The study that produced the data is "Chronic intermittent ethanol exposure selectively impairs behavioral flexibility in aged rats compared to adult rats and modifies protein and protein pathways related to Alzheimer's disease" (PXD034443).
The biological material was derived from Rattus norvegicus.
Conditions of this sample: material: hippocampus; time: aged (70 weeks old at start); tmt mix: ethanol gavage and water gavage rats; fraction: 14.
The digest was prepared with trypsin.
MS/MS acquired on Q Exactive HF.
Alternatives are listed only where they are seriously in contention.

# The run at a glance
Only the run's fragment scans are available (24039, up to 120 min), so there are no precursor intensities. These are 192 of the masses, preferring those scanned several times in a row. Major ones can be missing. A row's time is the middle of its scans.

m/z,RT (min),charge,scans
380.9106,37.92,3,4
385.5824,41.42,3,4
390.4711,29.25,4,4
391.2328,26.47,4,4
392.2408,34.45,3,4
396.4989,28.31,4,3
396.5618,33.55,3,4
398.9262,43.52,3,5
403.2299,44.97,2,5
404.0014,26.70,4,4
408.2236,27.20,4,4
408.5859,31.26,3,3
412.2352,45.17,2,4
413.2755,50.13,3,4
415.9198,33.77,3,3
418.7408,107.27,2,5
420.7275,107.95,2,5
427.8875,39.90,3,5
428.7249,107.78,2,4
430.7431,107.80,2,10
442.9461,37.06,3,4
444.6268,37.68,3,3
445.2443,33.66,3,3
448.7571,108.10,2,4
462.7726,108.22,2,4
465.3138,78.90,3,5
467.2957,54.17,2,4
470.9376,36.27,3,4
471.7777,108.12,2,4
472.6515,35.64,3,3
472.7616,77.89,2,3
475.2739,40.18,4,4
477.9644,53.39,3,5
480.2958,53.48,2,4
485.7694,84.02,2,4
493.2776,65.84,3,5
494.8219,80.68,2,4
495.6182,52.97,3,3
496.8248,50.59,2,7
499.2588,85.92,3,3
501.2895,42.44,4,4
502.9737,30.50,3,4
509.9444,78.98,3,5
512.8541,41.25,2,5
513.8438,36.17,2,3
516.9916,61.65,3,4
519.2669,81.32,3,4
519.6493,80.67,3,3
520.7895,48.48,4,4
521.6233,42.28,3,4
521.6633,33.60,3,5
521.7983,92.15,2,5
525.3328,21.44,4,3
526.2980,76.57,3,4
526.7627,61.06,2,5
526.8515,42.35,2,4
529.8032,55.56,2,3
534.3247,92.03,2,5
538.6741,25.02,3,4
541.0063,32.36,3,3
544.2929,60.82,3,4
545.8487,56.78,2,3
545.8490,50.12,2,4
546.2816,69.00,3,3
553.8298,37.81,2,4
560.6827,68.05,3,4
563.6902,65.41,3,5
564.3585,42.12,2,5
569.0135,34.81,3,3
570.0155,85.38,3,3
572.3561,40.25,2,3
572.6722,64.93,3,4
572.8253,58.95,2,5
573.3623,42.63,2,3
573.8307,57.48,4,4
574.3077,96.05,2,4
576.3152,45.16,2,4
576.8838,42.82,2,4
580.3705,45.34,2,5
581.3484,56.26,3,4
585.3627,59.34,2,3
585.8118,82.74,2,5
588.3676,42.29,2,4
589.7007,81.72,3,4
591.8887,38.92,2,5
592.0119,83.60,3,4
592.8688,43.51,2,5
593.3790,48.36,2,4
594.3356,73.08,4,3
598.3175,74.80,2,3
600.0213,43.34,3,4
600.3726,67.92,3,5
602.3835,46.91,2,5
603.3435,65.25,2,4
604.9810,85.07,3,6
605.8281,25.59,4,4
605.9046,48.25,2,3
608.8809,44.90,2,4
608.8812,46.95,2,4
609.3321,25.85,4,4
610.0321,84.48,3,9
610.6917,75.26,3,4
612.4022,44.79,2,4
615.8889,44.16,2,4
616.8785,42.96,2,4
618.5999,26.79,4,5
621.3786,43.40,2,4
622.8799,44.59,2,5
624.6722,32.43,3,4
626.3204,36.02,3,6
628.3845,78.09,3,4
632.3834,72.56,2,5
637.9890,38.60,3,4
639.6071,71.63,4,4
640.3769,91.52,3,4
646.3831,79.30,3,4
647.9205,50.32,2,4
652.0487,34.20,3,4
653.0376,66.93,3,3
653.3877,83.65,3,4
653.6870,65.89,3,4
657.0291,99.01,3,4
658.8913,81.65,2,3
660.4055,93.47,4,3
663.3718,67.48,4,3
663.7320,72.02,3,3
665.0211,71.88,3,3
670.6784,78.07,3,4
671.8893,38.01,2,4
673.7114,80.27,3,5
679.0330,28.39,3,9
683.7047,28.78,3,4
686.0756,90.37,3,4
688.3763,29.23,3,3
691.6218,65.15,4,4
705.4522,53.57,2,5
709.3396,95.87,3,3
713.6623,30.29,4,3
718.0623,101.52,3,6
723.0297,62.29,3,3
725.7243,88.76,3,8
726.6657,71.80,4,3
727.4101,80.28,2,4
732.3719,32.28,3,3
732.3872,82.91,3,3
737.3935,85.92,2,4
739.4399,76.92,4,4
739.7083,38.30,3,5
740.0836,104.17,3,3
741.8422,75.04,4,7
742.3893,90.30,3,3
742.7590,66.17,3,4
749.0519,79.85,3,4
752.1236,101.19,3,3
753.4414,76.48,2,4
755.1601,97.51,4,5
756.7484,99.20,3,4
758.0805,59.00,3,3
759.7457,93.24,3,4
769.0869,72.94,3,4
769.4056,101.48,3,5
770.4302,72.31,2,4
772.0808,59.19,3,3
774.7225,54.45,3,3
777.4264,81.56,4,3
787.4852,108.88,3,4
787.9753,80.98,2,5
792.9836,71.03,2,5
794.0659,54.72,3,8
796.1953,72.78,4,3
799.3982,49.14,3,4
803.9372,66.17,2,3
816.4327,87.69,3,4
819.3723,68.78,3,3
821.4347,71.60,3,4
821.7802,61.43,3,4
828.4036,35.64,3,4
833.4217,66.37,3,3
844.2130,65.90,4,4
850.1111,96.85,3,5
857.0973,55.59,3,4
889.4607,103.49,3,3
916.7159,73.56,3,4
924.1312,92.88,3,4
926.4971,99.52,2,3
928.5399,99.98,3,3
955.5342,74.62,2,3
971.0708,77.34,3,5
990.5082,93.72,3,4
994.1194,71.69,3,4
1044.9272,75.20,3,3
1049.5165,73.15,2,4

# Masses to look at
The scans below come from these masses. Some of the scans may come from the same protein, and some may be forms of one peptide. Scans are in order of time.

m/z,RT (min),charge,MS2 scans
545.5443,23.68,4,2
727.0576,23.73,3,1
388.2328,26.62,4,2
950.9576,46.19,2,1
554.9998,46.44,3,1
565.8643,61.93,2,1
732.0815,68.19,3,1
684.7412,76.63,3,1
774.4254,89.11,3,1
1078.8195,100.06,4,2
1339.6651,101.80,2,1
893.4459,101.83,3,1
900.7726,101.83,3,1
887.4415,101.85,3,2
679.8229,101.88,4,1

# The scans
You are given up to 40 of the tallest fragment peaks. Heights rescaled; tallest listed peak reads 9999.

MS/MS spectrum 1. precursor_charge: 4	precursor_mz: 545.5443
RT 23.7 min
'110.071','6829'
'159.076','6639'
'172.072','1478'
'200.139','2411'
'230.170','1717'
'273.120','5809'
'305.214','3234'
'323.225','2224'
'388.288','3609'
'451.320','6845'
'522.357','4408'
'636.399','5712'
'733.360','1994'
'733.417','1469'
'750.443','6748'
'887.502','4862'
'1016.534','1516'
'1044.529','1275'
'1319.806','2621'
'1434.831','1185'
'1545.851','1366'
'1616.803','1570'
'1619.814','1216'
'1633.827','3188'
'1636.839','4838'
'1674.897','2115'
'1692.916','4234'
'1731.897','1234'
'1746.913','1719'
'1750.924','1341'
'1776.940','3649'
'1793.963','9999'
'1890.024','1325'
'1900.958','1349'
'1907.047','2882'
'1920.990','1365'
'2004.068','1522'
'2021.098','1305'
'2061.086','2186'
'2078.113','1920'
Fragment matches: 451.320 = y1 | 522.357 = y2 | 636.399 = y3 | 750.443 = y4 | 887.502 = y5 | 1319.806 = y6 | 1434.831 = y7 | 1692.916 = y9 | 1793.963 = y10 | 1907.047 = y11 | 2021.098 = y12 | 2078.113 = y13 | 159.076 = b2 | 273.120 = b3 | 733.417 = y4-NH3 | 1545.851 = y8-H2O | 1674.897 = y9-H2O | 1776.940 = y10-NH3 | 1890.024 = y11-NH3 | 2004.068 = y12-NH3 | 2061.086 = y13-NH3 | 172.072 = GN internal | 110.071 = immonium H | 305.214 = tag ion
Best candidate: TGNLTEEDK(tmtpro)HNNAK(tmtpro)
Estimated confidence: secure
Source protein: Plastin-3 (Pls3, Q63598)

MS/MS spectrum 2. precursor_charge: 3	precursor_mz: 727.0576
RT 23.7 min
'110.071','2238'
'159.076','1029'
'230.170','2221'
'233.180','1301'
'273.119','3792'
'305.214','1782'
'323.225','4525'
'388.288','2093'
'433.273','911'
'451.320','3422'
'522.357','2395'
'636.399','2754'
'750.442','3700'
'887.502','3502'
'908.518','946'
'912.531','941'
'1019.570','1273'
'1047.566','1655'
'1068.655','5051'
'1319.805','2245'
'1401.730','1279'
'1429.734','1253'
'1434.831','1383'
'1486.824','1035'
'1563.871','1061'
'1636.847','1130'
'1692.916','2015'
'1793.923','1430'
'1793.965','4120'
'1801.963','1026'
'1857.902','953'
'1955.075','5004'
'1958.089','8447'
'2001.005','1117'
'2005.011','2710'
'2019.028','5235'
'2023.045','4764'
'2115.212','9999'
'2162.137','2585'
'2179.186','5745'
Same neutral mass as scan 1, at another charge and at about the same time. The peaks in common include scan 1's y2, y3, y4, y5, y6, y7, y9 and y10.
Fragment matches: 451.320 = y1 | 522.357 = y2 | 636.399 = y3 | 750.442 = y4 | 887.502 = y5 | 1319.805 = y6 | 1434.831 = y7 | 1563.871 = y8 | 1692.916 = y9 | 1793.965 = y10 | 159.076 = b2 | 273.119 = b3 | 1429.734 = b10 | 1401.730 = a10 | 110.071 = immonium H | 305.214 = tag ion
Best candidate: TGNLTEEDK(tmtpro)HNNAK(tmtpro)
Estimated confidence: secure
Source protein: Plastin-3 (Pls3, Q63598)

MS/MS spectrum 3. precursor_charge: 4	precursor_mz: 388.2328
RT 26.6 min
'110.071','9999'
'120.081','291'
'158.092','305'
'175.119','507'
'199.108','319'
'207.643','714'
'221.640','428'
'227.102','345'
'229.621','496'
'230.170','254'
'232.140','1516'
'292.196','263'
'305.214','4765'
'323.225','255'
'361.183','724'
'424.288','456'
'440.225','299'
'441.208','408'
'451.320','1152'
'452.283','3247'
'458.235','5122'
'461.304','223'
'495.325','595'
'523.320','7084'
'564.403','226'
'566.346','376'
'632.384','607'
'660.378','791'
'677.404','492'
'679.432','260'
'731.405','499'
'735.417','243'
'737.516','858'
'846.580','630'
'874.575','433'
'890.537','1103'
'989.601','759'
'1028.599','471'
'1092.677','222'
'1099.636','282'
Fragment matches: 175.119 = y1 | 232.140 = y2 | 361.183 = y3 | 458.235 = y4 | 229.621 = y4++ | 890.537 = y5 | 452.283 = b1 | 523.320 = b2 | 660.378 = b3 | 1092.677 = b4 | 158.092 = y1-NH3 | 440.225 = y4-H2O | 441.208 = y4-NH3 | 424.288 = a1 | 495.325 = a2 | 632.384 = a3 | 199.108 = PE-CO internal | 227.102 = PE internal | 110.071 = immonium H | 120.081 = immonium F | 305.214 = tag ion
Best candidate: (tmtpro)-FAHK(tmtpro)PEGR
Estimated confidence: secure
Source protein: Phosphatidylinositol-3,5-bisphosphate 3-phosphatase MTMR2 (Mtmr2, A6JN73)

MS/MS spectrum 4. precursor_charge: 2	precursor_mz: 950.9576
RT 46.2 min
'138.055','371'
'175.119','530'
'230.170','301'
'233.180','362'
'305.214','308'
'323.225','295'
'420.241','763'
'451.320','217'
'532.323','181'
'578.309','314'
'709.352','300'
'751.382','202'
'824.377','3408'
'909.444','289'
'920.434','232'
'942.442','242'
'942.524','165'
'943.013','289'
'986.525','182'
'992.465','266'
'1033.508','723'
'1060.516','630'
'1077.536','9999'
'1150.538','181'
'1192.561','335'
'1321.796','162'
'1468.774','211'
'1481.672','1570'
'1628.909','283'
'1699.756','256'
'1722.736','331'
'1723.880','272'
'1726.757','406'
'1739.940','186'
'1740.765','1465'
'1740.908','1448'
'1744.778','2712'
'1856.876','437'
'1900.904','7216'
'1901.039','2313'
Fragment matches: 175.119 = y1 | 751.382 = y6 | 909.444 = y8 | 1077.536 = y10 | 1192.561 = y11 | 1481.672 = y14 | 420.241 = b1 | 578.309 = b3 | 709.352 = b4 | 824.377 = b5 | 992.465 = b7 | 1150.538 = b9 | 1060.516 = y10-NH3 | 942.442 = precursor-NH3++ | 1900.904 = precursor | 305.214 = tag ion
Best candidate: (tmtpro)-DGTMDPAGTC(cam)TTLTR
Estimated confidence: secure
Source protein: Sarcosine dehydrogenase, mitochondrial (Sardh, Q64380)

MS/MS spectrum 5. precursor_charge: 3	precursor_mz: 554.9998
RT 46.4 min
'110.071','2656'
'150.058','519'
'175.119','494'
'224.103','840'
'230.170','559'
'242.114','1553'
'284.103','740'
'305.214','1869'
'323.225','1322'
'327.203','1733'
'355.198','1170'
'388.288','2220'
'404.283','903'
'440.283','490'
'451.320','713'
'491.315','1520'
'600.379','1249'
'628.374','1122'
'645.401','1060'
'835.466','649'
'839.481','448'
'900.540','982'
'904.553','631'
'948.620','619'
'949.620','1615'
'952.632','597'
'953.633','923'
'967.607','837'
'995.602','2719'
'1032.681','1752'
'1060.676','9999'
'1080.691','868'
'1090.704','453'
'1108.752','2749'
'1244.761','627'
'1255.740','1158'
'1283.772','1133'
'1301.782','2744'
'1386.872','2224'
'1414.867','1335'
Fragment matches: 150.058 = y1 | 404.283 = b1 | 491.315 = b2 | 628.374 = b3 | 1060.676 = b4 | 1244.761 = b6 | 1301.782 = b7 | 1414.867 = b8 | 1283.772 = b7-H2O | 600.379 = a3 | 1032.681 = a4 | 1386.872 = a8 | 224.103 = PSG-H2O internal | 242.114 = PSG internal | 355.198 = PSGL internal | 110.071 = immonium H | 305.214 = tag ion
Best candidate: (tmtpro)-VSHK(tmtpro)PSGLVM
Estimated confidence: secure
Source protein: Dual specificity mitogen-activated protein kinase kinase 1 (Map2k1, Q01986)

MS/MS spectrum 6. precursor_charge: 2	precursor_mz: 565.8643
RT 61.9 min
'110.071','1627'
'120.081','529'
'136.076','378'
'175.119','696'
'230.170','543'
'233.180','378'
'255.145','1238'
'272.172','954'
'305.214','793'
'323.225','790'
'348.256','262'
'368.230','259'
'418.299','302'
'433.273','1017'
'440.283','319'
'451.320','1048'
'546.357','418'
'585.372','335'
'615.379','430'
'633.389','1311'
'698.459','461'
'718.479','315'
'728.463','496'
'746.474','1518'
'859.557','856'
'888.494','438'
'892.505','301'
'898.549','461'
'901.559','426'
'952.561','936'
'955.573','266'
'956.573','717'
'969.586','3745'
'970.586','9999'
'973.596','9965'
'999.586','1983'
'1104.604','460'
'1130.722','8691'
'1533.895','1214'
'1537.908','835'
Fragment matches: 175.119 = y1 | 272.172 = y2 | 585.372 = y5 | 698.459 = y6 | 433.273 = b1 | 546.357 = b2 | 633.389 = b3 | 746.474 = b4 | 859.557 = b5 | 255.145 = y2-NH3 | 368.230 = y3-NH3 | 615.379 = b3-H2O | 728.463 = b4-H2O | 718.479 = a4 | 1130.722 = precursor | 305.214 = tag ion
Best candidate: (tmtpro)-QLSILPR
Estimated confidence: uncertain
Other possibilities: (tmtpro)-QLSLLPR [outside chance]
Leucine and isoleucine cannot be told apart here.
Source protein: Rho GTPase activating protein 25 (Arhgap25, A0A8I6A5M6)

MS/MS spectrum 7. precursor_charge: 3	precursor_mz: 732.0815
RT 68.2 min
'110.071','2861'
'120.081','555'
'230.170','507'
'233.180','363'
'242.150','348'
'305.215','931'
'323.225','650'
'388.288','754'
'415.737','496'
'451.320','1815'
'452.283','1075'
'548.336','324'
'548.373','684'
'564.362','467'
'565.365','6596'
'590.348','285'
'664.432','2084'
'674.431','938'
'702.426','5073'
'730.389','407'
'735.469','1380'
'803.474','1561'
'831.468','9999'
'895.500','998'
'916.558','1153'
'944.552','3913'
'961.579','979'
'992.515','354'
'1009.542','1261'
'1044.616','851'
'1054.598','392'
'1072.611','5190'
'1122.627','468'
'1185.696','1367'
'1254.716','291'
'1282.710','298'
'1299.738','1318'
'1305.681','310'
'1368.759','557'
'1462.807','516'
Fragment matches: 451.320 = y1 | 664.432 = y3 | 735.469 = y4 | 895.500 = y5 | 1009.542 = y6 | 1122.627 = y7 | 452.283 = b1 | 565.365 = b2 | 702.426 = b3 | 831.468 = b4 | 944.552 = b5 | 1072.611 = b6 | 1185.696 = b7 | 1299.738 = b8 | 730.389 = b9++ | 548.336 = y2-NH3 | 992.515 = y6-NH3 | 1054.598 = b6-H2O | 1282.710 = b8-NH3 | 674.431 = a3 | 803.474 = a4 | 916.558 = a5 | 1044.616 = a6 | 242.150 = IQ internal | 110.071 = immonium H | 120.081 = immonium F | 305.215 = tag ion
Best candidate: (tmtpro)-FLHEIQLNC(cam)AVNK(tmtpro)
Estimated confidence: secure
Source protein: Rho GTPase activating protein 25 (Arhgap25, A0A8I6A5M6)

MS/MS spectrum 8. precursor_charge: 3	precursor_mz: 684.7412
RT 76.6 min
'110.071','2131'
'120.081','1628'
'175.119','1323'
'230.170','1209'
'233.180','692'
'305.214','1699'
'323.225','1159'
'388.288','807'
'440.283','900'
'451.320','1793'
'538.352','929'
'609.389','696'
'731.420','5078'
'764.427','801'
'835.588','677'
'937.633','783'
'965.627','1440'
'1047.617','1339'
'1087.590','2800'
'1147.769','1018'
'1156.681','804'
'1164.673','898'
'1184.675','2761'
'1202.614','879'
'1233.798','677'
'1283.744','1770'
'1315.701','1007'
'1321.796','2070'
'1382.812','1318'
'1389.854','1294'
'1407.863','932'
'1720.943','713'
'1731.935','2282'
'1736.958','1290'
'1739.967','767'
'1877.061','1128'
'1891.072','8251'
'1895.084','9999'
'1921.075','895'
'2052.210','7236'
Fragment matches: 175.119 = y1 | 731.420 = y6 | 1087.590 = y9 | 1202.614 = y10 | 1315.701 = y11 | 965.627 = b3 | 1321.796 = b6 | 937.633 = a3 | 2052.210 = precursor | 305.214 = tag ion
Best candidate: (tmtpro)-K(tmtpro)LDQLDWTVGLR
Estimated confidence: probable
Source protein: Gem (nuclear organelle) associated protein 4 (Gemin4, A0A8I5ZKZ5)

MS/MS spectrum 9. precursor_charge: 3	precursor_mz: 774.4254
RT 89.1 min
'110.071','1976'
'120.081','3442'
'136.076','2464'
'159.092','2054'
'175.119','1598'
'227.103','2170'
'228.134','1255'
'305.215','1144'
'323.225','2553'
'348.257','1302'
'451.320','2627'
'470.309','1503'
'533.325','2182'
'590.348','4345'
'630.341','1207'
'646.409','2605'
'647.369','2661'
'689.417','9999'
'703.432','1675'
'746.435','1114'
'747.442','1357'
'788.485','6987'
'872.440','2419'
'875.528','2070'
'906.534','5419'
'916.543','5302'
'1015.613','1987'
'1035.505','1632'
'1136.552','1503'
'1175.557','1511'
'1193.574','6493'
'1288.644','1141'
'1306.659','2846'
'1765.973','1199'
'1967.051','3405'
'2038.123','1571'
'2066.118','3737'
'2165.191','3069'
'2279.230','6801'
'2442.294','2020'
Fragment matches: 175.119 = y1 | 470.309 = y4 | 630.341 = y5 | 872.440 = y7 | 1035.505 = y8 | 1136.552 = y9 | 1193.574 = y10 | 1306.659 = y11 | 590.348 = b3 | 689.417 = b4 | 788.485 = b5 | 916.543 = b6 | 1015.613 = b7 | 1175.557 = y10-H2O | 1288.644 = y11-H2O | 228.134 = VQ internal | 136.076 = immonium Y | 305.215 = tag ion
Best candidate: (tmtpro)-LGDVVQVIGTYNQC(cam)PVVR
Estimated confidence: secure
Source protein: GH3 domain containing (Ghdc, D3ZX06)

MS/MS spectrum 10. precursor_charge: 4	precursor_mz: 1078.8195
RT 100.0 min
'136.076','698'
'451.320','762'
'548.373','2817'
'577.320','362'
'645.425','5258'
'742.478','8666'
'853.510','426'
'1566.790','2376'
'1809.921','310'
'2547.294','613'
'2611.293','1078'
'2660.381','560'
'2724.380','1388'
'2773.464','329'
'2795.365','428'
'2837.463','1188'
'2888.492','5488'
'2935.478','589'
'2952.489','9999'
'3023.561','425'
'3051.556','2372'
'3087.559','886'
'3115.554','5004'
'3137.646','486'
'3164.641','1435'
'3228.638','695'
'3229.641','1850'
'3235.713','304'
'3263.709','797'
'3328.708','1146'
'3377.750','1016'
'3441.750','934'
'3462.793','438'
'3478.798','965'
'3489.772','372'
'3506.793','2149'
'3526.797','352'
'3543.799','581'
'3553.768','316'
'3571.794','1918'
Fragment matches: 451.320 = y1 | 548.373 = y2 | 645.425 = y3 | 742.478 = y4 | 1566.790 = b12 | 1809.921 = b14 | 2611.293 = b21 | 2724.380 = b22 | 2837.463 = b23 | 2952.489 = b24 | 3115.554 = b25 | 3228.638 = b26 | 3441.750 = b28 | 853.510 = y5-H2O | 2547.294 = b21-CH4SO | 2660.381 = b22-CH4SO | 2773.464 = b23-CH4SO | 2888.492 = b24-CH4SO | 2935.478 = b24-NH3 | 3051.556 = b25-CH4SO | 3164.641 = b26-CH4SO | 3263.709 = b27-CH4SO | 3377.750 = b28-CH4SO | 3506.793 = b29-CH4SO | 3553.768 = b29-NH3 | 3087.559 = a25 | 136.076 = immonium Y | 3229.641 = b26 isotope
Best candidate: (tmtpro)-TPGRPLSSYGMDSRPPM(ox)AIFELLDYIVNEPPPK(tmtpro)
Estimated confidence: probable
Source protein: Dual specificity mitogen-activated protein kinase kinase 1 (Map2k1, Q01986)

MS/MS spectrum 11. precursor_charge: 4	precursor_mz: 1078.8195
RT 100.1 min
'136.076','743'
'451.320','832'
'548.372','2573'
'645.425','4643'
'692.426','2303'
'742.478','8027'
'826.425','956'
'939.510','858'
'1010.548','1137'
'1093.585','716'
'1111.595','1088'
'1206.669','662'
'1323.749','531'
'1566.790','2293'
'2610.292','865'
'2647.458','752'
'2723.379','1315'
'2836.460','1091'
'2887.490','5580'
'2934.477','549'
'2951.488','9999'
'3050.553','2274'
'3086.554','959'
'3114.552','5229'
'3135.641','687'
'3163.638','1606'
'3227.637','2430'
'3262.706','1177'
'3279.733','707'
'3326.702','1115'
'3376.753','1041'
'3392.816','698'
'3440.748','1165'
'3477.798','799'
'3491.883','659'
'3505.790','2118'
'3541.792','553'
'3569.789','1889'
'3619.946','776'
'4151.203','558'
Fragment matches: 451.320 = y1 | 548.372 = y2 | 645.425 = y3 | 742.478 = y4 | 1566.790 = b12 | 2934.477 = b24-H2O | 136.076 = immonium Y
Best candidate: (tmtpro)-TPGRPLSSYGMDSRPPM(ox)AIFELLDYIVNEPPPK(tmtpro)
Estimated confidence: outside chance
Source protein: Dual specificity mitogen-activated protein kinase kinase 1 (Map2k1, Q01986), if the peptide is right

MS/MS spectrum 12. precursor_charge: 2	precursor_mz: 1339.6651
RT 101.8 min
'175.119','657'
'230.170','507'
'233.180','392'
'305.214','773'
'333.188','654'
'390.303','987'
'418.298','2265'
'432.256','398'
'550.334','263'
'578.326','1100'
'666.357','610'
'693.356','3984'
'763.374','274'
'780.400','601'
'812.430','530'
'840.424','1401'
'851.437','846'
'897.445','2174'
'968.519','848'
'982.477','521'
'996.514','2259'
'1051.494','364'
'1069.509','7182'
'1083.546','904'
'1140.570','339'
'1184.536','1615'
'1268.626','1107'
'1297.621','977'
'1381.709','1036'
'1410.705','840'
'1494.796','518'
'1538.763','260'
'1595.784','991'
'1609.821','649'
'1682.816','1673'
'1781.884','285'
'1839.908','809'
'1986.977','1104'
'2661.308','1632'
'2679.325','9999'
Fragment matches: 175.119 = y1 | 333.188 = y3 | 432.256 = y4 | 666.357 = y6 | 780.400 = y7 | 851.437 = y8 | 982.477 = y9 | 1069.509 = y10 | 1184.536 = y11 | 1297.621 = y12 | 1410.705 = y13 | 1538.763 = y14 | 1595.784 = y15 | 1682.816 = y16 | 1781.884 = y17 | 418.298 = b1 | 578.326 = b2 | 693.356 = b3 | 840.424 = b4 | 897.445 = b5 | 996.514 = b6 | 1083.546 = b7 | 1140.570 = b8 | 1268.626 = b9 | 1381.709 = b10 | 1494.796 = b11 | 1609.821 = b12 | 763.374 = y7-NH3 | 1051.494 = y10-H2O | 390.303 = a1 | 550.334 = a2 | 812.430 = a4 | 968.519 = a6 | 305.214 = tag ion
Best candidate: (tmtpro)-LC(cam)DFGVSGQLIDSMANSFVGTR
Estimated confidence: secure
Source protein: Dual specificity mitogen-activated protein kinase kinase 1 (Map2k1, Q01986) (or a close relative)

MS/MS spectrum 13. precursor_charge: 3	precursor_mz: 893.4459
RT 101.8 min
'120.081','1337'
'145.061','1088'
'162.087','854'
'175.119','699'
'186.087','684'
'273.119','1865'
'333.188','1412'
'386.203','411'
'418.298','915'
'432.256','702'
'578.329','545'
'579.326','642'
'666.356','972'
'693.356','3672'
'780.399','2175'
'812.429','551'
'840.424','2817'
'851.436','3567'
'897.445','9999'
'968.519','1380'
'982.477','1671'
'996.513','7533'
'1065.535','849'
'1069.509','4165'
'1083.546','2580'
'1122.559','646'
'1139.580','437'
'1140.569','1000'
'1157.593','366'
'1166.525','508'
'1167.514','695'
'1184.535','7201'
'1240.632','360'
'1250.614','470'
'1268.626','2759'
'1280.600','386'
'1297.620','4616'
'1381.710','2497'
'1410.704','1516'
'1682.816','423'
The same neutral mass as scan 12, in a different charge state and at about the same time. Shared peaks include that scan's y7, y8, y9, y10, y11, y12, y13 and y16.
Fragment matches: 175.119 = y1 | 333.188 = y3 | 432.256 = y4 | 579.326 = y5 | 666.356 = y6 | 780.399 = y7 | 851.436 = y8 | 982.477 = y9 | 1069.509 = y10 | 1184.535 = y11 | 1297.620 = y12 | 1410.704 = y13 | 1682.816 = y16 | 418.298 = b1 | 578.329 = b2 | 693.356 = b3 | 840.424 = b4 | 897.445 = b5 | 996.513 = b6 | 1083.546 = b7 | 1140.569 = b8 | 1268.626 = b9 | 1381.710 = b10 | 1166.525 = y11-H2O | 1167.514 = y11-NH3 | 1280.600 = y12-NH3 | 1065.535 = b7-H2O | 1122.559 = b8-H2O | 1250.614 = b9-H2O | 812.429 = a4 | 968.519 = a6 | 1240.632 = a9 | 145.061 = SG internal | 186.087 = GQ internal | 273.119 = SGQ internal | 386.203 = SGQL internal | 120.081 = immonium F
Best candidate: (tmtpro)-LC(cam)DFGVSGQLIDSMANSFVGTR
Estimated confidence: secure
Source protein: Dual specificity mitogen-activated protein kinase kinase 1 (Map2k1, Q01986) (or a close relative)

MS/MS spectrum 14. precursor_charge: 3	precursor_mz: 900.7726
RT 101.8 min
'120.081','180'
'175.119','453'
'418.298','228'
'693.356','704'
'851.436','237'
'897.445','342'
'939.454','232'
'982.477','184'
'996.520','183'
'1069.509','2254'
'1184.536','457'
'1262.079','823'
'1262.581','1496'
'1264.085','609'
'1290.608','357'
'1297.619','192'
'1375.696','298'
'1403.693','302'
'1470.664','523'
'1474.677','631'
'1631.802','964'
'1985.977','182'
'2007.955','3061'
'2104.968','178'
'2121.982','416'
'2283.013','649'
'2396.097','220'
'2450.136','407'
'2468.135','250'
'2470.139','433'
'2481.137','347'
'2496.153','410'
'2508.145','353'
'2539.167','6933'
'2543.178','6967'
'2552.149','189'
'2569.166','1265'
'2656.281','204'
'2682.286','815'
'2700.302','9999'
Fragment matches: no assignments
Best candidate: unidentified

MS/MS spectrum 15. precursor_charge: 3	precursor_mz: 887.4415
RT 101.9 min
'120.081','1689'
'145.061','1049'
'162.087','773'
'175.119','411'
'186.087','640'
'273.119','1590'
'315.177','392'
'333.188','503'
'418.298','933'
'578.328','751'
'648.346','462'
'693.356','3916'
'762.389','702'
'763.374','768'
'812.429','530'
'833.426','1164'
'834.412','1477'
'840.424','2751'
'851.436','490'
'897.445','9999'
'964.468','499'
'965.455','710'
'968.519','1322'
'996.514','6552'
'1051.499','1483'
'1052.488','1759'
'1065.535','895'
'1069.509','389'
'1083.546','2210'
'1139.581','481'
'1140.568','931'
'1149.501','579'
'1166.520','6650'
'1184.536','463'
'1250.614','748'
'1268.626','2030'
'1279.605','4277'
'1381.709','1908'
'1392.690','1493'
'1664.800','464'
Fragment matches: no assignments
Best candidate: no peptide assigned

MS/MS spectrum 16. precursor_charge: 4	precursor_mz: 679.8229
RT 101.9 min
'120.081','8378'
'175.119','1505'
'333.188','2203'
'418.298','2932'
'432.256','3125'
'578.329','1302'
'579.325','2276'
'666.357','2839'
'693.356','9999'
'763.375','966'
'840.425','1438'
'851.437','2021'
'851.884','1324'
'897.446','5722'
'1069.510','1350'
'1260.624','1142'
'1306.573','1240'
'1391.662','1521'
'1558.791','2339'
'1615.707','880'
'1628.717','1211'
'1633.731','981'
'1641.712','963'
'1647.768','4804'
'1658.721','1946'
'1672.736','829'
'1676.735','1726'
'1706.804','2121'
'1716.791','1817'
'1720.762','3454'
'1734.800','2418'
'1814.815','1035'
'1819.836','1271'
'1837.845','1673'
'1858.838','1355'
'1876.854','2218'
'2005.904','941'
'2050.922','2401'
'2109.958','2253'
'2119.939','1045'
Against scan 13, the neutral mass is about 37.95 Da heavier. Shared peaks include scan 13's b5, y1, y3, y4, y5, y6, y8 and y10. Moved by the same mass: scan 13's y16 to 1720.762.
Fragment matches: 175.119 = y1 | 333.188 = y3 | 432.256 = y4 | 579.325 = y5 | 666.357 = y6 | 851.437 = y8 | 1069.510 = y10 | 1633.731 = y15 | 1720.762 = y16 | 1819.836 = y17 | 1876.854 = y18 | 418.298 = b1 | 578.329 = b2 | 693.356 = b3 | 840.425 = b4 | 897.446 = b5 | 1647.768 = b12 | 1734.800 = b13 | 2050.922 = b16 | 763.375 = y7-NH3 | 1615.707 = y15-H2O | 851.884 = y16-H2O++ | 1858.838 = y18-H2O | 2005.904 = y19-H2O | 1716.791 = b13-H2O | 2119.939 = b17-H2O | 1706.804 = a13 | 120.081 = immonium F
Best candidate: (tmtpro)-LC(cam)DFGVSGQLIDSMANSFVGTR with a calcium ion in place of two protons (+37.947 Da); the site is not settled
Estimated confidence: probable
Source protein: Dual specificity mitogen-activated protein kinase kinase 1 (Map2k1, Q01986) (or a close relative)

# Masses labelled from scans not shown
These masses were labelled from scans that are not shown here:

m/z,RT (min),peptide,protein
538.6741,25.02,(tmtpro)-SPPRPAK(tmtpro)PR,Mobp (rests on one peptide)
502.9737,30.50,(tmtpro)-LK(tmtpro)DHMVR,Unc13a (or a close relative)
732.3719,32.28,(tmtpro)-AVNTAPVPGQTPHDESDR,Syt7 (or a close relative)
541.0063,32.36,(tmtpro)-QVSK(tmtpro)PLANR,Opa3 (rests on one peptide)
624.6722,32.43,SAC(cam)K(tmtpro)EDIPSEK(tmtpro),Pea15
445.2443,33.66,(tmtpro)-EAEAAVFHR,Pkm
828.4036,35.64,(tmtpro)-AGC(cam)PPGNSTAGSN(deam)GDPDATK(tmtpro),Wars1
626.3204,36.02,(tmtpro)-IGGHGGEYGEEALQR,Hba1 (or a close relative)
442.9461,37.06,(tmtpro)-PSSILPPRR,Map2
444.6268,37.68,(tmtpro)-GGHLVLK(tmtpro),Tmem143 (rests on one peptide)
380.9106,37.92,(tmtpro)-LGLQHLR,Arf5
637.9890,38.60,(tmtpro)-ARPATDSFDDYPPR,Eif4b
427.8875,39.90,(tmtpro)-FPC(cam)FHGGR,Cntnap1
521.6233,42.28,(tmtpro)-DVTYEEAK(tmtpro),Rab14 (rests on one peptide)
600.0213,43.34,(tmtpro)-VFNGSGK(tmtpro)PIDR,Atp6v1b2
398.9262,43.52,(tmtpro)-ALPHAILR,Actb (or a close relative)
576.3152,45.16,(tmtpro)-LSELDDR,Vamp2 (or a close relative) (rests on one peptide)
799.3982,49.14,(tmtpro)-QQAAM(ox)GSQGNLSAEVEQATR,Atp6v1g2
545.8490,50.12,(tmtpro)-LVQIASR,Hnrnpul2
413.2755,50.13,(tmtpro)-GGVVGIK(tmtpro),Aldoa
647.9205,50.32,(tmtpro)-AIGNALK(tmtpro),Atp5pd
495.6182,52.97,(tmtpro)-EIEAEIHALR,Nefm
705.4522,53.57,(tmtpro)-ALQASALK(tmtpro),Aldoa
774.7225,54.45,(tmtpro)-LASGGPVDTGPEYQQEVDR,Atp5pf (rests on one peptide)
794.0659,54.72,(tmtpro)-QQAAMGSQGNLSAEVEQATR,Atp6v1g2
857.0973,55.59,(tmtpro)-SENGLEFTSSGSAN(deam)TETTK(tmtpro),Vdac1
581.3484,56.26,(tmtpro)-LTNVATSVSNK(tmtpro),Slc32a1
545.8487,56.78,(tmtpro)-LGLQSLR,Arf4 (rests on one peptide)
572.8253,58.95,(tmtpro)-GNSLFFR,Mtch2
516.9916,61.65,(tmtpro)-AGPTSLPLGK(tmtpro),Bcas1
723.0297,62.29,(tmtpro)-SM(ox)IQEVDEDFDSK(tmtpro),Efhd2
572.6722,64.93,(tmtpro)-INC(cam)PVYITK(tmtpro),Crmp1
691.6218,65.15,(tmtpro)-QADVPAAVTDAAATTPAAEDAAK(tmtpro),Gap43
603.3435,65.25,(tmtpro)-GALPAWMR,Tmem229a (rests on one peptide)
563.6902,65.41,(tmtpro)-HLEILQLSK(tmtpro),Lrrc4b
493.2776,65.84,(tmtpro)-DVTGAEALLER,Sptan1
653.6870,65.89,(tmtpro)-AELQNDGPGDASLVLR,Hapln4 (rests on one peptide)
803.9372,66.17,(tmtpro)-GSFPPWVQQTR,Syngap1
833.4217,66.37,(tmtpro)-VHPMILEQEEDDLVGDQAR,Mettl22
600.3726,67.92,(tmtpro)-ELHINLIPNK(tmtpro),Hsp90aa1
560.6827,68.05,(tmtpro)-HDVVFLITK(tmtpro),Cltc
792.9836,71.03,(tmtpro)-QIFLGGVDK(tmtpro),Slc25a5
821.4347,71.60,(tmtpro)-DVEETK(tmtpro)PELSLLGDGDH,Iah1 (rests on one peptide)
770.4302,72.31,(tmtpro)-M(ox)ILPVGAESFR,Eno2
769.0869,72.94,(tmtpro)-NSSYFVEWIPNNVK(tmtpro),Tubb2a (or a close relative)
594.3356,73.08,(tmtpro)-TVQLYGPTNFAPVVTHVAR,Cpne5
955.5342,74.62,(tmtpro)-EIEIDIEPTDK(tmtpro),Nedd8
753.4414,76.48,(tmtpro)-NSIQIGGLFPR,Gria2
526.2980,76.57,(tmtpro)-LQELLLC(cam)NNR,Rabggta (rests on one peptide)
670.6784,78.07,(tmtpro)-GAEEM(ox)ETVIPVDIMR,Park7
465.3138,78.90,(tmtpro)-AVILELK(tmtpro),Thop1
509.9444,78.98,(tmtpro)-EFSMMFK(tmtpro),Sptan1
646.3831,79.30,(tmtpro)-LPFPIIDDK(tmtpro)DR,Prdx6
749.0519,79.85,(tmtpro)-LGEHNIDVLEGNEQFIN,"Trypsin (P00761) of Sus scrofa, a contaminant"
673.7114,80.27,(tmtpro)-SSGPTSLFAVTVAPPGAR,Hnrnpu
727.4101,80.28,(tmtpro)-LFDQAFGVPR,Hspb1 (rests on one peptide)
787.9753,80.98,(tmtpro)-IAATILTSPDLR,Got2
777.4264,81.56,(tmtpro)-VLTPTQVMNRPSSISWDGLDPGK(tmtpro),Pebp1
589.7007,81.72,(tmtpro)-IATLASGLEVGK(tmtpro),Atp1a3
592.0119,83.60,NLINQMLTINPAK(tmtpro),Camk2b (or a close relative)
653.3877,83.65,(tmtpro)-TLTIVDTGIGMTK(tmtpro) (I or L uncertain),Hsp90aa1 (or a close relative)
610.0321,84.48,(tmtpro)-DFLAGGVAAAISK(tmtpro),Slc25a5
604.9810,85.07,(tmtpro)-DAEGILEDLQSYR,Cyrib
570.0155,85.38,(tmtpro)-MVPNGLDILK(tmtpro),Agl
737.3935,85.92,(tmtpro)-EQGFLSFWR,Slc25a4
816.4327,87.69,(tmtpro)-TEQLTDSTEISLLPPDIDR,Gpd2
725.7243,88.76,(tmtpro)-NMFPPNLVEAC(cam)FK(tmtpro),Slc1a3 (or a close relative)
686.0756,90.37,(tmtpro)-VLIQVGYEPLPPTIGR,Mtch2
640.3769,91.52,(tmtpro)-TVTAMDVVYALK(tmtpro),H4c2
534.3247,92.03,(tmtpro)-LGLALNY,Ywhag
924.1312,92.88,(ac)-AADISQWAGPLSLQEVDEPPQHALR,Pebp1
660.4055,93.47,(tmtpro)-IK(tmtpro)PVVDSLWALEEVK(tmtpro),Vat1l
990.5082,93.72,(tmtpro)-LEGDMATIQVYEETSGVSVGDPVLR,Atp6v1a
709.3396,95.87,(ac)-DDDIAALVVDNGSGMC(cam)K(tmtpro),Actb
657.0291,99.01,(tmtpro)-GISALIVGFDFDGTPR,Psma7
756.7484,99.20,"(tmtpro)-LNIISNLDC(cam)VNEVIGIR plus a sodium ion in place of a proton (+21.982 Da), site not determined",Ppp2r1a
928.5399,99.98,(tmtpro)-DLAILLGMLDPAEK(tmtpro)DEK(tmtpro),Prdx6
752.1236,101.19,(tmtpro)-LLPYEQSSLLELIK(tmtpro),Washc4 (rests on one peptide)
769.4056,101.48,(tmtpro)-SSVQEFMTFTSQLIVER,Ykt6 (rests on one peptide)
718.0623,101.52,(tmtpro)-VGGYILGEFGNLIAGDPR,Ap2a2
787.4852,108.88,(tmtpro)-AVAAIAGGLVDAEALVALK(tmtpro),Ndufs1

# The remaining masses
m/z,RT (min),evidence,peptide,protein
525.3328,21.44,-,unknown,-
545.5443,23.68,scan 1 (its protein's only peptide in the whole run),TGNLTEEDK(tmtpro)HNNAK(tmtpro),Pls3 (rests on one peptide)
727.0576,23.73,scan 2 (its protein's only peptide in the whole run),TGNLTEEDK(tmtpro)HNNAK(tmtpro),Pls3 (rests on one peptide)
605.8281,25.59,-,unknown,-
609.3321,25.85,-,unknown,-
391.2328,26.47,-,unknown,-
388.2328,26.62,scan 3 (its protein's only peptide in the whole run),(tmtpro)-FAHK(tmtpro)PEGR,Mtmr2 (rests on one peptide)
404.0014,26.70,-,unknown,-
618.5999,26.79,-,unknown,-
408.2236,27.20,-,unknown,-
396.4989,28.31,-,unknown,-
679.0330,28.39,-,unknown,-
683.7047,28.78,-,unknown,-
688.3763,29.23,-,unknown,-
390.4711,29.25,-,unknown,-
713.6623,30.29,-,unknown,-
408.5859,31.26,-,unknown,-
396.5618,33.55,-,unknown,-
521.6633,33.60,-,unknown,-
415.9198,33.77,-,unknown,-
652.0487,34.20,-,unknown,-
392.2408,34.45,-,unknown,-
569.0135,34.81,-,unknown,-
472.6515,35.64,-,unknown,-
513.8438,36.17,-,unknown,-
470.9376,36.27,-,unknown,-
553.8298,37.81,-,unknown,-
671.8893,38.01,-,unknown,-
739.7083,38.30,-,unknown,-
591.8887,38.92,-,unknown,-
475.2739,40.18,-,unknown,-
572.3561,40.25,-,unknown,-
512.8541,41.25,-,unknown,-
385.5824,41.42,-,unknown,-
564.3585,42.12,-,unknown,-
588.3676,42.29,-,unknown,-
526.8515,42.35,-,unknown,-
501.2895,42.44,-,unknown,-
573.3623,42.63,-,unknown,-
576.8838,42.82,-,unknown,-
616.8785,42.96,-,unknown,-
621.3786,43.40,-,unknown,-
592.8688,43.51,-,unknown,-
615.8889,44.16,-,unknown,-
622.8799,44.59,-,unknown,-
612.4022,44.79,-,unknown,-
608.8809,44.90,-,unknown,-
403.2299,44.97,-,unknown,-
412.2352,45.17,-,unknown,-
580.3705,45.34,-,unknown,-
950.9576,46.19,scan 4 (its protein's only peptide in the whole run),(tmtpro)-DGTMDPAGTC(cam)TTLTR,Sardh (rests on one peptide)
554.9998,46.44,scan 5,(tmtpro)-VSHK(tmtpro)PSGLVM,Map2k1
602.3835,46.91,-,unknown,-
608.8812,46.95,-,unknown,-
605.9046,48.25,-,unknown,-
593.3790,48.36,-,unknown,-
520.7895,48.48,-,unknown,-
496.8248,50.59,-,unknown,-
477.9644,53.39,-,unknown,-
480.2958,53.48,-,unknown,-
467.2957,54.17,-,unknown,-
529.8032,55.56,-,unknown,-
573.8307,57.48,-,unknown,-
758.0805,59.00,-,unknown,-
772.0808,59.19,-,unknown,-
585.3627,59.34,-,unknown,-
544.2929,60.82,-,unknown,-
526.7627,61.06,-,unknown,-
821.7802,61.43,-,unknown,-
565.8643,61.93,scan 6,(tmtpro)-QLSILPR (I or L uncertain),Arhgap25
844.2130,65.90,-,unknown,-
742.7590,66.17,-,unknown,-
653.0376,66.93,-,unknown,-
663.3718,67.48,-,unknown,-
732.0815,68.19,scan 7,(tmtpro)-FLHEIQLNC(cam)AVNK(tmtpro),Arhgap25
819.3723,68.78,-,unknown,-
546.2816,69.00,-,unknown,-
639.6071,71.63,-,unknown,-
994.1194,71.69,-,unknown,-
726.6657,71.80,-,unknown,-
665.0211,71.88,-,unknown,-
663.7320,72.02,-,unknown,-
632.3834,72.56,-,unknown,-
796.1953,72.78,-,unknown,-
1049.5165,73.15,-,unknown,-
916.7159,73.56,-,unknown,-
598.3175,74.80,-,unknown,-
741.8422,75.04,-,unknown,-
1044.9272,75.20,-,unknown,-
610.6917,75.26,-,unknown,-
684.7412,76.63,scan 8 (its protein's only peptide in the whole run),(tmtpro)-K(tmtpro)LDQLDWTVGLR,Gemin4 (rests on one peptide)
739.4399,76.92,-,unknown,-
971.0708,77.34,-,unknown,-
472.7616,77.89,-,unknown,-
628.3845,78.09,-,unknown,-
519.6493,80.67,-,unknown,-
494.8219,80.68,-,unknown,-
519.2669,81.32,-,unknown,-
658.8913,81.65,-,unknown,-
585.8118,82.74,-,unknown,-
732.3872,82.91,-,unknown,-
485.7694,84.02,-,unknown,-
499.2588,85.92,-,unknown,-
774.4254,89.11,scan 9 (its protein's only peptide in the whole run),(tmtpro)-LGDVVQVIGTYNQC(cam)PVVR,Ghdc (rests on one peptide)
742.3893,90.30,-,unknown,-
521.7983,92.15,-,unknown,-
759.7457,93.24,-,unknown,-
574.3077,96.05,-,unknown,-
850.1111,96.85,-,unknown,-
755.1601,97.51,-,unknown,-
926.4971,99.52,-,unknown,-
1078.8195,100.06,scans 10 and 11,(tmtpro)-TPGRPLSSYGMDSRPPM(ox)AIFELLDYIVNEPPPK(tmtpro),Map2k1
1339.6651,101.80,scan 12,(tmtpro)-LC(cam)DFGVSGQLIDSMANSFVGTR,Map2k1 (or a close relative)
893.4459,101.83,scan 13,(tmtpro)-LC(cam)DFGVSGQLIDSMANSFVGTR,Map2k1 (or a close relative)
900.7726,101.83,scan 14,unknown,-
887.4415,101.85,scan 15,unknown,-
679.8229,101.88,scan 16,"(tmtpro)-LC(cam)DFGVSGQLIDSMANSFVGTR and a calcium ion in place of two protons (+37.947 Da), position not fixed by the fragments",Map2k1 (or a close relative)
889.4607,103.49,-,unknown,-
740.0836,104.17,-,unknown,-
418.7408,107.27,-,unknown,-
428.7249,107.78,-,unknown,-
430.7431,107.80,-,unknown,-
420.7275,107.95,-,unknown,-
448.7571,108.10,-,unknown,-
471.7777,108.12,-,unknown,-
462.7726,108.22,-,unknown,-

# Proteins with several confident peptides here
- Scans 5, 10, 12, 13 and 16: 3 peptides of Dual specificity mitogen-activated protein kinase kinase 1 (Map2k1, Q01986). These scans cover residues 85-94, 206-227 and 292-324 of its 393 residues. 1 of the peptides could also come from a close relative. Scan 11 may belong here too.
- Scans 6 and 7: 2 peptides of Rho GTPase activating protein 25 (Arhgap25, A0A8I6A5M6). These scans cover residues 279-285 and 297-309 of its 650 residues.